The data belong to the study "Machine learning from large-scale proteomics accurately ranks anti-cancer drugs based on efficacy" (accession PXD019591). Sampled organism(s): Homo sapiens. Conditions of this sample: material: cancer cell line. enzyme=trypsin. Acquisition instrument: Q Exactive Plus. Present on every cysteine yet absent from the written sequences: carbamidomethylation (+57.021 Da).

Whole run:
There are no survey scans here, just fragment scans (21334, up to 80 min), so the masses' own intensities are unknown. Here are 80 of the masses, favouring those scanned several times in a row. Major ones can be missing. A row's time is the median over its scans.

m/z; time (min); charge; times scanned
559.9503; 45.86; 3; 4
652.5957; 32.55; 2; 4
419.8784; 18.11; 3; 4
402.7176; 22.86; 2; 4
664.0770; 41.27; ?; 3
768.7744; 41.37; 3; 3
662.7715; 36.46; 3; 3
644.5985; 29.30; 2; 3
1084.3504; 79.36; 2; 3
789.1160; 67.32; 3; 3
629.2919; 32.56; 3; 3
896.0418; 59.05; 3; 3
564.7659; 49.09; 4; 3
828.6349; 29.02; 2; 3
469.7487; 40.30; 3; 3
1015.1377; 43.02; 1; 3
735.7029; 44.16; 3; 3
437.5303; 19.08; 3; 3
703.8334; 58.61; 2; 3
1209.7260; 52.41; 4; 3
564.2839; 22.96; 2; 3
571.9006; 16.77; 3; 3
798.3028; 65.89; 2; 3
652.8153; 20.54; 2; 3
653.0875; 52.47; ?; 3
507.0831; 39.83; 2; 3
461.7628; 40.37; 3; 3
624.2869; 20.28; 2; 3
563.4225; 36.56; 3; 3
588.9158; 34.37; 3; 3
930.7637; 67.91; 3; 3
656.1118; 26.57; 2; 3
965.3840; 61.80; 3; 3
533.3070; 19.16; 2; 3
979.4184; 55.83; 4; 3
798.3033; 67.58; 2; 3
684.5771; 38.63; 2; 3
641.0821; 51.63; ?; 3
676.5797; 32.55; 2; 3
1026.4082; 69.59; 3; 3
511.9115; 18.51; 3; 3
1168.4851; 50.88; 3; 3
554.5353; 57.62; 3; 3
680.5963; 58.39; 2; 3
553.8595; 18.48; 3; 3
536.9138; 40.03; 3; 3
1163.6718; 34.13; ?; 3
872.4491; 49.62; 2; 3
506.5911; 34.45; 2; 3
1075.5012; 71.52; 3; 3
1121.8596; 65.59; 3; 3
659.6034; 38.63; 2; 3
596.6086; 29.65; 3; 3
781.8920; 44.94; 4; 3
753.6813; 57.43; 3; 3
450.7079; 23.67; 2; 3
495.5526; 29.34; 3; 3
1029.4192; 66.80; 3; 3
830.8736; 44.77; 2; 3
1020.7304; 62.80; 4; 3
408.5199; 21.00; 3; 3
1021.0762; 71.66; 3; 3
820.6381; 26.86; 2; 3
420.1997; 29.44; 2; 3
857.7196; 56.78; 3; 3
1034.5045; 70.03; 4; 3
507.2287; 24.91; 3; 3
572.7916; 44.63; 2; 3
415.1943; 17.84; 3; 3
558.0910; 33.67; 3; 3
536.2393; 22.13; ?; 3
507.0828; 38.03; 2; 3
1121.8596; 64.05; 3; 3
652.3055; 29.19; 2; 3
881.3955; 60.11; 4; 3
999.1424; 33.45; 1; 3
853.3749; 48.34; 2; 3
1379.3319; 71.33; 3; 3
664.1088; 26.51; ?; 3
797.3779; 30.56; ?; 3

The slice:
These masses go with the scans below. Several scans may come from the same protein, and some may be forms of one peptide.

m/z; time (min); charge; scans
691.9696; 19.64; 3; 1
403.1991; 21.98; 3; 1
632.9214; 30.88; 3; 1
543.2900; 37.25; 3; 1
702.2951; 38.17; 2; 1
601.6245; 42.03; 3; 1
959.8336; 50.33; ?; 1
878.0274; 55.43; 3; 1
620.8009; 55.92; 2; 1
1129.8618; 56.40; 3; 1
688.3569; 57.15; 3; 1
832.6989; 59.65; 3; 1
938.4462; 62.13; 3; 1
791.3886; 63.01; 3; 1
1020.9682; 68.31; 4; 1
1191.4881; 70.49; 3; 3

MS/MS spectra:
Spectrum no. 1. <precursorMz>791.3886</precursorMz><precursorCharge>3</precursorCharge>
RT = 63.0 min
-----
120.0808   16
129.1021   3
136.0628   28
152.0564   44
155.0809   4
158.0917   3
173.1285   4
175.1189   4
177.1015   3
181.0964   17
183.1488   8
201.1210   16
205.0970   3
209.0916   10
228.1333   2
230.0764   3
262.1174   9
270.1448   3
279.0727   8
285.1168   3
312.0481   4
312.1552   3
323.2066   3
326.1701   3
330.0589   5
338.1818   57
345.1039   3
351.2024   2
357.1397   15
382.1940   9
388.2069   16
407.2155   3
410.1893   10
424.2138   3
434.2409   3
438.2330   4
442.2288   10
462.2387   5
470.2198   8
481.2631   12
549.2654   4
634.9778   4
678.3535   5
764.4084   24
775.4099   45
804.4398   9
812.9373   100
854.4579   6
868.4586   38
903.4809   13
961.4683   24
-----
Candidate: DSGPLPT[Phospho]PPGVSLLGEPPKDYR
Estimated confidence: probable
Protein: Isoform 2 of Ribonucleoprotein PTB-binding 1 (RAVER1, Q8IY67-2)
Fragment assignments:
ion	m/z
y(1)	175.12
y(2)	338.18
y(5)	678.35
y(6)	775.41
y(6)++	388.21
y(8)	961.47
y(14)++	764.41
y(15)++	812.94
b(4)	357.14
b(5)	470.22
y(1)-NH3	158.09
y(16)-H3PO4++	854.46
b(6)-H2O	549.27
a(5)	442.23
internal-GP	155.08
internal-SL-CO	173.13
internal-SL	201.12
internal-PT[Phospho]	279.07
internal-PPK	323.21
internal-PPGV	351.20
internal-PPKD	438.23

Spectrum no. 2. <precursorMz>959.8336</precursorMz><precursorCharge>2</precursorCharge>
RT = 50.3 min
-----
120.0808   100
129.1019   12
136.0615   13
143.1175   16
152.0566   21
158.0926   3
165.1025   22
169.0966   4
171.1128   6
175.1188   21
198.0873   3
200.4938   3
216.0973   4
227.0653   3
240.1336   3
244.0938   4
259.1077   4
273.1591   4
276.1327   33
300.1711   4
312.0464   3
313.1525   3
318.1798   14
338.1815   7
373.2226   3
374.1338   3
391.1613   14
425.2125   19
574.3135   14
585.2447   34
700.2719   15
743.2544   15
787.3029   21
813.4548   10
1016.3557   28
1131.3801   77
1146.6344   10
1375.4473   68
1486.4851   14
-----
Candidate: GLFQDEDS[Phospho]CSDCSYR
Estimated confidence: probable
Protein: SHC SH2 domain-binding protein 1 (SHCBP1, Q8NEM2)
Fragment assignments:
ion	m/z
y(1)	175.12
y(2)	338.18
y(3)	425.21
y(4)	585.24
y(5)	700.27
y(6)	787.30
b(2)	171.11
b(3)	318.18
y(1)-NH3	158.09
y(8)-H3PO4	1016.36
y(9)-H3PO4	1131.38
y(11)-H3PO4	1375.45
b(3)-H2O	300.17
a(2)	143.12
internal-QD-CO	216.10
internal-QD	244.09
internal-FQ	276.13
internal-FQD	391.16
Imm-F	120.08

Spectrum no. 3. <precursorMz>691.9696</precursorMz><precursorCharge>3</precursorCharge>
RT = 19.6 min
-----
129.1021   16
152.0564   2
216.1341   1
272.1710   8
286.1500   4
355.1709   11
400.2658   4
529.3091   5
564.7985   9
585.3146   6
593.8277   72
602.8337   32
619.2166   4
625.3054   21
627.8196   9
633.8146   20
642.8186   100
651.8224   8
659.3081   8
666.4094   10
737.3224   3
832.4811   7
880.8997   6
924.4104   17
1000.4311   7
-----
Candidate: KSSSISEEKGDS[Phospho]DDEKPR
Estimated confidence: favoured
Protein: Apoptotic chromatin condensation inducer in the nucleus (ACIN1, Q9UKV3), if the peptide is right
Fragment assignments:
ion	m/z
y(2)	272.17
y(3)	400.27
y(4)	529.31
b(2)	216.13
y(9)-H3PO4	1000.43
y(13)-H3PO4++	737.32
y(16)-H3PO4++	880.90
y(17)-H3PO4++	924.41
precursor-H3PO4+++	659.31

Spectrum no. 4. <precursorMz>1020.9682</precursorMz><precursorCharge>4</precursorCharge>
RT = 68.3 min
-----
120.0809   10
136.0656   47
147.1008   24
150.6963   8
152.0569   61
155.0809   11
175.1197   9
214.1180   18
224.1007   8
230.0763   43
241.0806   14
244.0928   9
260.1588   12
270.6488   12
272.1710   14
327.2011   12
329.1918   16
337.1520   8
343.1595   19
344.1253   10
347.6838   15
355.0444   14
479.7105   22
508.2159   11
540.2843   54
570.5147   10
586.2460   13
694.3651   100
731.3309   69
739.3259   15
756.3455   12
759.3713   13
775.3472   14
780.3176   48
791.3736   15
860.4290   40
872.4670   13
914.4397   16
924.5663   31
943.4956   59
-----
Candidate: NDINEAVALLTNERPGLDYGGYEPM[Oxidation]DSGGGPS[Phospho]PGPGGGPR isolated at M+1
Estimated confidence: uncertain
Other possibilities: NDINEAVALLTNERP[Oxidation]GLDYGGYEPMDSGGGPS[Phospho]PGPGGGPR isolated at M+1 (outside chance); NDINEAVALLTN[Deamidated]ERPGLDYGGYEPM[Oxidation]DSGGGPS[Phospho]PGPGGGPR (outside chance)
Protein: Ubiquitin carboxyl-terminal hydrolase 24 (USP24, Q9UPU5)
Fragment assignments (first sequence):
ion	m/z
y(1)	175.12
y(2)	272.17
y(3)	329.19
y(6)	540.28
y(6)++	270.65
y(8)	694.37
y(8)++	347.68
y(10)++	479.71
y(11)++	508.22
b(2)	230.08
b(3)	343.16
b(5)	586.25
b(7)	756.35
y(10)-H3PO4	860.43
b(7)-NH3	739.33
internal-PG	155.08
internal-NE	244.09

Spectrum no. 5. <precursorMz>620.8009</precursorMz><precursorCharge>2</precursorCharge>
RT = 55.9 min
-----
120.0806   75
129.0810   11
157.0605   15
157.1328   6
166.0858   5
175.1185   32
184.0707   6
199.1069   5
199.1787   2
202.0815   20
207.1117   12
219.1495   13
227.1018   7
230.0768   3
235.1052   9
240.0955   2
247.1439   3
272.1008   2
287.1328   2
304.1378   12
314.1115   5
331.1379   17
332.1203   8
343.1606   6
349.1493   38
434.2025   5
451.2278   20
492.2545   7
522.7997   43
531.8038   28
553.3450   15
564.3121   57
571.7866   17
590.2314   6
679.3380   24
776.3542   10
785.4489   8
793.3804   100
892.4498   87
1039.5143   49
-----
Candidate: not identified

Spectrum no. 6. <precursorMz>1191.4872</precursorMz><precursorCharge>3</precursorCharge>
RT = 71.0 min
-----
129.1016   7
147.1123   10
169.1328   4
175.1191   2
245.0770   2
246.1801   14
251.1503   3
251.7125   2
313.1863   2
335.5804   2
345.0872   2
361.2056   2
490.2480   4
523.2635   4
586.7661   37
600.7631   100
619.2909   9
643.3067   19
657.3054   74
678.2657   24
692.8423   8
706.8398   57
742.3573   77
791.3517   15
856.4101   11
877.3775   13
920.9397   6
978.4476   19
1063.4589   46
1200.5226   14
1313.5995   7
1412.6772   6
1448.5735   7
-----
Candidate: unidentified

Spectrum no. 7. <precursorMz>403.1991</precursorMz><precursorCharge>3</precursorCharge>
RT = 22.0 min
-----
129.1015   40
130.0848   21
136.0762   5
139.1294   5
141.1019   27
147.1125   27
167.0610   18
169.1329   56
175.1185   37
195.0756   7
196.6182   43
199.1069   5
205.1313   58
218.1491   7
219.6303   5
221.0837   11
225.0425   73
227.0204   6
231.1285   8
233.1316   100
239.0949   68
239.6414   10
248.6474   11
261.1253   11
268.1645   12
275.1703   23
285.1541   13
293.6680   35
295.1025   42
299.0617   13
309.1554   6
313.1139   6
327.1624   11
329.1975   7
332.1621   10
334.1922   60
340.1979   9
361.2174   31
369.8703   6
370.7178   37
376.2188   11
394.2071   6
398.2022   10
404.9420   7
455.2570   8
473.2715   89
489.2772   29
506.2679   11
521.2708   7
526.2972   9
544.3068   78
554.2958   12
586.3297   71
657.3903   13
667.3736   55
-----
Candidate: KAAS[Phospho]PSPQSVR
Estimated confidence: uncertain
Other possibilities: KAASPS[Phospho]PQSVR (uncertain)
The doubt is over which residue is modified.
Protein: Serine/arginine repetitive matrix protein 1 (SRRM1, Q8IYB3)
Fragment assignments (first sequence):
ion	m/z
y(1)	175.12
y(3)	361.22
y(4)	489.28
y(5)	586.33
y(5)++	293.67
y(5)-NH3++	285.15
b(4)-H3PO4	340.20

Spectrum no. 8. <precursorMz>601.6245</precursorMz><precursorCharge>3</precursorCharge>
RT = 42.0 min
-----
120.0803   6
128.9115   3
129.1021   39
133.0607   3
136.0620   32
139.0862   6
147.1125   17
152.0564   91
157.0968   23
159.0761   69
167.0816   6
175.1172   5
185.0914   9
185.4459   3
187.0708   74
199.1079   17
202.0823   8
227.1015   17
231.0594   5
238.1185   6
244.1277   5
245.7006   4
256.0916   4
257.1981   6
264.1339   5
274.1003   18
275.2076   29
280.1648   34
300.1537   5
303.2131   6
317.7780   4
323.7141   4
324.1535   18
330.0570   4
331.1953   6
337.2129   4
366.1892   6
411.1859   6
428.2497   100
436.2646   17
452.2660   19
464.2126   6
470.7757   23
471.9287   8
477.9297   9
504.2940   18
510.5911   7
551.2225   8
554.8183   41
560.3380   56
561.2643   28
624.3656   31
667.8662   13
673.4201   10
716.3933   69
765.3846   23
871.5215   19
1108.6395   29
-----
Candidate: DASPPEPAS[Phospho]PTIGLDKK
Estimated confidence: secure
Protein: Sterile alpha motif domain-containing protein 14 (SAMD14, Q8IZD0)
Fragment assignments:
ion	m/z
y(1)	147.11
y(2)	275.21
y(5)	560.34
y(6)	673.42
y(6)++	337.21
y(8)	871.52
y(8)++	436.26
y(14)++	765.38
y(14)+++	510.59
b(2)	187.07
b(3)	274.10
y(1)-H2O	129.10
y(2)-H2O	257.20
y(9)-H3PO4++	470.78
y(11)-H3PO4	1108.64
y(11)-H3PO4++	554.82
y(13)-H3PO4++	667.87
y(14)-H3PO4++	716.39
b(3)-H2O	256.09
a(2)	159.08
internal-SP-CO	157.10
internal-SP-H2O	167.08
internal-SP	185.09
internal-PT	199.11
internal-PE	227.10
internal-DK	244.13
internal-PPE	324.15
internal-SPPE	411.19

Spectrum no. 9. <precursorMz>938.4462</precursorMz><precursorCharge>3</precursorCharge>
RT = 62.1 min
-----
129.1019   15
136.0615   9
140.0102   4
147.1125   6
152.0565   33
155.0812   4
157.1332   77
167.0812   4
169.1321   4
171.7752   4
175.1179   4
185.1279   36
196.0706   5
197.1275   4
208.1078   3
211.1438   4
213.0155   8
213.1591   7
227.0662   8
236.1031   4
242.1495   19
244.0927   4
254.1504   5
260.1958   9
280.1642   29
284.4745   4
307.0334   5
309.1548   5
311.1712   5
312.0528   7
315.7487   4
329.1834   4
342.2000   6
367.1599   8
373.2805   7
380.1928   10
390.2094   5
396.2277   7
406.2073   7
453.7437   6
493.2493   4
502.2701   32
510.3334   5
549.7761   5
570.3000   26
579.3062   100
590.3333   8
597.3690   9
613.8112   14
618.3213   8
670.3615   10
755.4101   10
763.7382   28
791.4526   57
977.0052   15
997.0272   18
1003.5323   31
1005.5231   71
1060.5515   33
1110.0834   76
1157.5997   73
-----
Candidate: AIGSS[Phospho]PLGS[Phospho]GEGLLGLSPGPN[Deamidated]GHSHLLK
Estimated confidence: probable
Protein: Isoform 2 of Ribonucleoprotein PTB-binding 1 (RAVER1, Q8IY67-2) (or a close relative)
Fragment assignments:
ion	m/z
y(1)	147.11
y(2)	260.20
y(3)	373.28
y(4)	510.33
y(5)	597.37
y(7)	791.45
y(7)++	396.23
y(8)++	453.74
y(9)	1003.53
y(9)++	502.27
y(10)	1060.55
y(11)	1157.60
y(11)++	579.31
b(2)	185.13
b(3)	242.15
b(4)	329.18
y(1)-H2O	129.10
y(11)-H2O++	570.30
y(12)-H2O++	613.81
y(13)-H2O++	670.36
y(15)-H2O++	755.41
y(20)-H3PO4++	977.01
y(21)-H3PO4++	1005.52
b(4)-H2O	311.17
a(2)	157.13
internal-PG	155.08
internal-PL	211.14
internal-GEG	244.09
internal-PGPN[Deamidated]	367.16

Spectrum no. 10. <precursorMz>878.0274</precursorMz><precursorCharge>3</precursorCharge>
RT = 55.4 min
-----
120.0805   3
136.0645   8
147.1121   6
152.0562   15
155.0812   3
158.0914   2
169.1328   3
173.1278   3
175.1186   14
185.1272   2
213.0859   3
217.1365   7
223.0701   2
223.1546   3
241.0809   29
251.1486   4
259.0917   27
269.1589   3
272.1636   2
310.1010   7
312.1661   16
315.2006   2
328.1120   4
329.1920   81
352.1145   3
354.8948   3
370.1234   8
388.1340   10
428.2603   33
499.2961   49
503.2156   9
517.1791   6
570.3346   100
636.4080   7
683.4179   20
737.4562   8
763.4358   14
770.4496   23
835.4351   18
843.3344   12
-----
Candidate: IMEETS[Phospho]GMEEEEEEESIAAVPGR
Estimated confidence: uncertain
Other possibilities: IMEET[Phospho]SGMEEEEEEESIAAVPGR (outside chance)
The doubt is over which residue is modified.
Protein: Bromodomain adjacent to zinc finger domain protein 2A (BAZ2A, Q9UIF9)
Fragment assignments (first sequence):
ion	m/z
y(1)	175.12
y(3)	329.19
y(4)	428.26
y(5)	499.30
y(6)	570.33
y(7)	683.42
y(8)	770.45
b(4)	503.22
y(1)-NH3	158.09
y(3)-NH3	312.17
a(2)	217.14
internal-PG	155.08
internal-IA	185.13
internal-EE-H2O	241.08
internal-EE	259.09
internal-EEE-H2O	370.12
internal-EEE	388.13
internal-EEEE	517.18

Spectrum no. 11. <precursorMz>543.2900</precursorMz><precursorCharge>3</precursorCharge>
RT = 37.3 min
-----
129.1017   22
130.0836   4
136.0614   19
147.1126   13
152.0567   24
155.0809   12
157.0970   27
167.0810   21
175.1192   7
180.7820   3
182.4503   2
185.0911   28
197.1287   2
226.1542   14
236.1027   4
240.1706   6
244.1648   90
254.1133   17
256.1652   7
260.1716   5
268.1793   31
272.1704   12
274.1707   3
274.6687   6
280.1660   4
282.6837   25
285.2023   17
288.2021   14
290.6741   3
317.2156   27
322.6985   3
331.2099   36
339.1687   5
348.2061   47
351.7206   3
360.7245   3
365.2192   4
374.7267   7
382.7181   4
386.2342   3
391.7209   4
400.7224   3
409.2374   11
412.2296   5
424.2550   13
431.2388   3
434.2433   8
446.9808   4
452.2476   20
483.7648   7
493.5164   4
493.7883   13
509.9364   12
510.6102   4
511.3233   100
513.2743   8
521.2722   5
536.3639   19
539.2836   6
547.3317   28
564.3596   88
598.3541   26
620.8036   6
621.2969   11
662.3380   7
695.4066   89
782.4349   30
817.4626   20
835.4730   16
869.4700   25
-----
Candidate: KRPS[Phospho]LPSSPSPGLPK
Estimated confidence: secure
Protein: Transforming growth factor beta-1-induced transcript 1 protein (TGFB1I1, O43294)
Fragment assignments:
ion	m/z
y(1)	147.11
y(2)	244.16
y(5)	511.32
y(5)++	256.17
y(6)	598.35
y(7)	695.41
y(7)++	348.21
y(8)	782.43
y(8)++	391.72
y(9)	869.47
y(10)++	483.76
b(2)	285.20
b(5)	662.34
y(1)-H2O	129.10
y(2)-H2O	226.15
y(6)-H2O++	290.67
y(8)-H2O++	382.72
b(2)-NH3	268.18
b(5)-H3PO4	564.36
b(5)-H3PO4++	282.68
b(6)-H3PO4++	331.21
b(7)-H3PO4++	374.73
b(8)-H3PO4	835.47
internal-PG	155.08
internal-PS-CO	157.10
internal-PS-H2O	167.08
internal-PS	185.09
internal-PGLP	365.22
internal-PSPGL	452.25

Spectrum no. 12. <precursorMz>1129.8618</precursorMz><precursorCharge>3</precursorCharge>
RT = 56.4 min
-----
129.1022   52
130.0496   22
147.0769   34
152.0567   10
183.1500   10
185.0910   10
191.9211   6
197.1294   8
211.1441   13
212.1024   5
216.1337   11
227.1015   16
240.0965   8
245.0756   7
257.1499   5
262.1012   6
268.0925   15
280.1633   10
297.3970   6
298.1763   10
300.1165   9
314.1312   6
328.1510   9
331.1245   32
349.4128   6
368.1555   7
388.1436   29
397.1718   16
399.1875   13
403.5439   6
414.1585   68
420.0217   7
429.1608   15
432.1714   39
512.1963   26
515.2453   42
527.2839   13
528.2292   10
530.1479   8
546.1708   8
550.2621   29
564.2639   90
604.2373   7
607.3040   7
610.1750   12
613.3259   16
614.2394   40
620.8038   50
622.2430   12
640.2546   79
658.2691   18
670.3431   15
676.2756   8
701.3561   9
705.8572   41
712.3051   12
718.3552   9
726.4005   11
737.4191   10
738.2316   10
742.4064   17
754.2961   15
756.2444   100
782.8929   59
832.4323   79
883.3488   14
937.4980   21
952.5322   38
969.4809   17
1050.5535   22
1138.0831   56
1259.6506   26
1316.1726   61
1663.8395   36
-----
Candidate: KSPSDVKPLPSPDTDVPLSSVEIENPETS[Phospho]DQ
Estimated confidence: favoured
Other possibilities: KSPSDVKPLPSPDTDVPLSSVEIENPET[Phospho]SDQ (outside chance)
The doubt is over which residue is modified.
Protein: Glycophorin-A (GYPA, P02724)
Fragment assignments (first sequence):
ion	m/z
y(1)	147.08
y(2)	262.10
y(4)	530.15
y(6)	756.24
b(2)	216.13
b(5)	515.25
b(7)	742.41
b(9)	952.53
b(15)++	782.89
b(16)	1663.84
b(16)++	832.43
b(18)++	937.50
b(24)++	1259.65
y(1)-NH3	130.05
y(2)-NH3	245.08
y(3)-H3PO4	331.12
y(4)-H3PO4	432.17
y(6)-H3PO4	658.27
y(6)-H2O	738.23
internal-LPS-H2O	280.16
internal-LPS	298.18
internal-PSD	300.12
internal-PDT	314.13
internal-PET	328.15
internal-PSPD	397.17
internal-PSDV	399.19
internal-PDTD	429.16
internal-PSDVK	527.28
internal-PDTDV	528.23
internal-PLPSPD	607.30
internal-PETS[Phospho]D	610.18

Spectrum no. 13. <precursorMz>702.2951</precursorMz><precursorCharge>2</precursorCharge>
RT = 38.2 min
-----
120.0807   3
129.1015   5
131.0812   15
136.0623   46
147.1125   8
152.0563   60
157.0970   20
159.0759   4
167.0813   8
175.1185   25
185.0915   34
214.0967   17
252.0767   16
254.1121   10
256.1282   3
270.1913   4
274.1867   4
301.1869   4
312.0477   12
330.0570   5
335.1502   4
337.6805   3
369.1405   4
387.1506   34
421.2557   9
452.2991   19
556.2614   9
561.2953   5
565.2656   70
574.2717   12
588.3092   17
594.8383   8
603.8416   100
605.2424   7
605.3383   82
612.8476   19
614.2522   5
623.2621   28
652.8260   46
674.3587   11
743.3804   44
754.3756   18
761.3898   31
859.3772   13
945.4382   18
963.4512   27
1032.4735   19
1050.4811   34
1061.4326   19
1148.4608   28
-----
Candidate: SAPSSDSS[Phospho]PSFVR
Estimated confidence: probable
Protein: Sterile alpha motif domain-containing protein 14 (SAMD14, Q8IZD0)
Fragment assignments:
ion	m/z
y(1)	175.12
y(2)	274.19
y(3)	421.26
y(5)	605.34
y(7)	859.38
y(9)	1061.43
y(10)	1148.46
y(11)++	623.26
b(2)	159.08
b(3)	256.13
y(5)-NH3	588.31
y(6)-H3PO4	674.36
y(6)-H3PO4++	337.68
y(7)-H3PO4	761.39
y(9)-H3PO4	963.45
y(10)-H3PO4	1050.48
y(11)-H3PO4++	574.27
a(2)	131.08
internal-PSSD	387.15
Imm-F	120.08

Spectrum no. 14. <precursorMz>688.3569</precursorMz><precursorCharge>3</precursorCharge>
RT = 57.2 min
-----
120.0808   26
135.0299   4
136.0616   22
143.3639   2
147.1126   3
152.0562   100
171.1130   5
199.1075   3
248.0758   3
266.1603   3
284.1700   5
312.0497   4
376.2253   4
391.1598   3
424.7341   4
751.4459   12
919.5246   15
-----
Candidate: TPLSTGGTLAFVS[Phospho]PSLAVHK
Estimated confidence: favoured
Protein: Transcriptional repressor p66-alpha (GATAD2A, Q86YP4), if the peptide is right
Fragment assignments:
ion	m/z
y(1)	147.11
y(2)	284.17
y(7)	751.45
y(7)++	376.23
b(2)	199.11
y(2)-H2O	266.16
a(2)	171.11
Imm-F	120.08

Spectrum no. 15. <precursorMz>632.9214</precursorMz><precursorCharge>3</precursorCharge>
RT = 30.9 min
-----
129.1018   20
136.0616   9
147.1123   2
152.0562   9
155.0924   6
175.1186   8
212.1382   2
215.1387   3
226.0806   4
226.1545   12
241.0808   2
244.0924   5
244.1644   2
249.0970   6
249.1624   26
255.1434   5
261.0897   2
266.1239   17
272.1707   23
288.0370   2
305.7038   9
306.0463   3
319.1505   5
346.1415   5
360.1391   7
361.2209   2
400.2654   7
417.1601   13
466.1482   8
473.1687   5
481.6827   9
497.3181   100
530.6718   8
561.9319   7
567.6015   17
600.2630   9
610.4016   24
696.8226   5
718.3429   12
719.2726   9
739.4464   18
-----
Candidate: HQAS[Phospho]DS[Phospho]ENEELPKPR
Estimated confidence: secure
Protein: Protein IWS1 homolog (IWS1, Q96ST2)
Fragment assignments:
ion	m/z
y(1)	175.12
y(2)	272.17
y(3)	400.27
y(4)	497.32
y(4)++	249.16
y(5)	610.40
y(5)++	305.70
y(6)	739.45
b(2)	266.12
y(2)-NH3	255.14
y(6)-H2O++	361.22
b(2)-NH3	249.10
b(3)-H2O	319.15
b(8)-H3PO4++	466.15
b(9)-H3PO4++	530.67
precursor-H3PO4+++	600.26
internal-EN-H2O	226.08
internal-PK	226.15
internal-EN	244.09

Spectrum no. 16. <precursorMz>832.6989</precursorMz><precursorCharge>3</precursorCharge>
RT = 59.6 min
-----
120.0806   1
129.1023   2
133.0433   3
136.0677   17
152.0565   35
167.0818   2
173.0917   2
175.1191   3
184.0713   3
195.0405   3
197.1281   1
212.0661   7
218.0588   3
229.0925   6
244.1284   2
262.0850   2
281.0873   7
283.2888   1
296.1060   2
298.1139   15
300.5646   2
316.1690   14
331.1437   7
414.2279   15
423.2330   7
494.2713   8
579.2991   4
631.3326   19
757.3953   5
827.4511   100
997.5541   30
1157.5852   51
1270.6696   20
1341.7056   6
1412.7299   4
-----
Candidate: NNS[Phospho]YTCYTAAICGLPVHATFR
Estimated confidence: favoured
Other possibilities: NNSYT[Phospho]CYTAAICGLPVHATFR (outside chance); NNSY[Phospho]TCYTAAICGLPVHATFR (outside chance)
The doubt is over which residue is modified.
Protein: Sodium-dependent phosphate transporter 2 (SLC20A2, Q08357)
Fragment assignments (first sequence):
ion	m/z
y(1)	175.12
y(3)	423.23
y(4)	494.27
y(5)	631.33
y(5)++	316.17
y(7)	827.45
y(7)++	414.23
y(9)	997.55
y(10)	1157.59
y(10)++	579.30
y(11)	1270.67
y(12)	1341.71
y(13)	1412.73
y(14)++	757.40
b(2)	229.09
b(2)-NH3	212.07
b(3)-H3PO4	298.11
internal-TA	173.09
internal-PV	197.13
internal-CG	218.06
internal-TAA	244.13
internal-TC	262.09
internal-ICG	331.14
Imm-F	120.08
Imm-C(cam)	133.04

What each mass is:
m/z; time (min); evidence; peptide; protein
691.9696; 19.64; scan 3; KSSSISEEKGDS[Phospho]DDEKPR (uncertain); ACIN1, if the peptide is right
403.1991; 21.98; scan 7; KAAS[Phospho]PSPQSVR (site uncertain); SRRM1
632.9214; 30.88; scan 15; HQAS[Phospho]DS[Phospho]ENEELPKPR; IWS1
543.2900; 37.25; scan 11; KRPS[Phospho]LPSSPSPGLPK; TGFB1I1
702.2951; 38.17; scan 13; SAPSSDSS[Phospho]PSFVR; SAMD14
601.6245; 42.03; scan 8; DASPPEPAS[Phospho]PTIGLDKK; SAMD14
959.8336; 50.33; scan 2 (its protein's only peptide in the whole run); GLFQDEDS[Phospho]CSDCSYR; SHCBP1 (rests on one peptide)
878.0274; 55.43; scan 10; IMEETS[Phospho]GMEEEEEEESIAAVPGR (site uncertain); BAZ2A
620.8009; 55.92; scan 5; unlabelled; -
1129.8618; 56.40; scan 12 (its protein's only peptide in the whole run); KSPSDVKPLPSPDTDVPLSSVEIENPETS[Phospho]DQ (site uncertain); GYPA (rests on one peptide)
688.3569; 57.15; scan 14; TPLSTGGTLAFVS[Phospho]PSLAVHK (uncertain); GATAD2A, if the peptide is right
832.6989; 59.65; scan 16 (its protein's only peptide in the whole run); NNS[Phospho]YTCYTAAICGLPVHATFR (site uncertain); SLC20A2 (rests on one peptide)
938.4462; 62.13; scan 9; AIGSS[Phospho]PLGS[Phospho]GEGLLGLSPGPN[Deamidated]GHSHLLK; RAVER1 (or a close relative)
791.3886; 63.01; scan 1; DSGPLPT[Phospho]PPGVSLLGEPPKDYR; RAVER1
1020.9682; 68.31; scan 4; NDINEAVALLTNERPGLDYGGYEPM[Oxidation]DSGGGPS[Phospho]PGPGGGPR isolated at M+1 (modification uncertain); USP24
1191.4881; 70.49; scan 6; unlabelled; -

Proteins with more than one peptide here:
- Scans 1 and 9: 2 peptides of Isoform 2 of Ribonucleoprotein PTB-binding 1 (RAVER1, Q8IY67-2). These scans cover residues 482-503 and 664-691 of its 739 residues. 1 of the peptides could also come from a close relative.
- Scans 8 and 13: 2 peptides of Sterile alpha motif domain-containing protein 14 (SAMD14, Q8IZD0). These scans cover residues 144-156 and 171-187 of its 417 residues.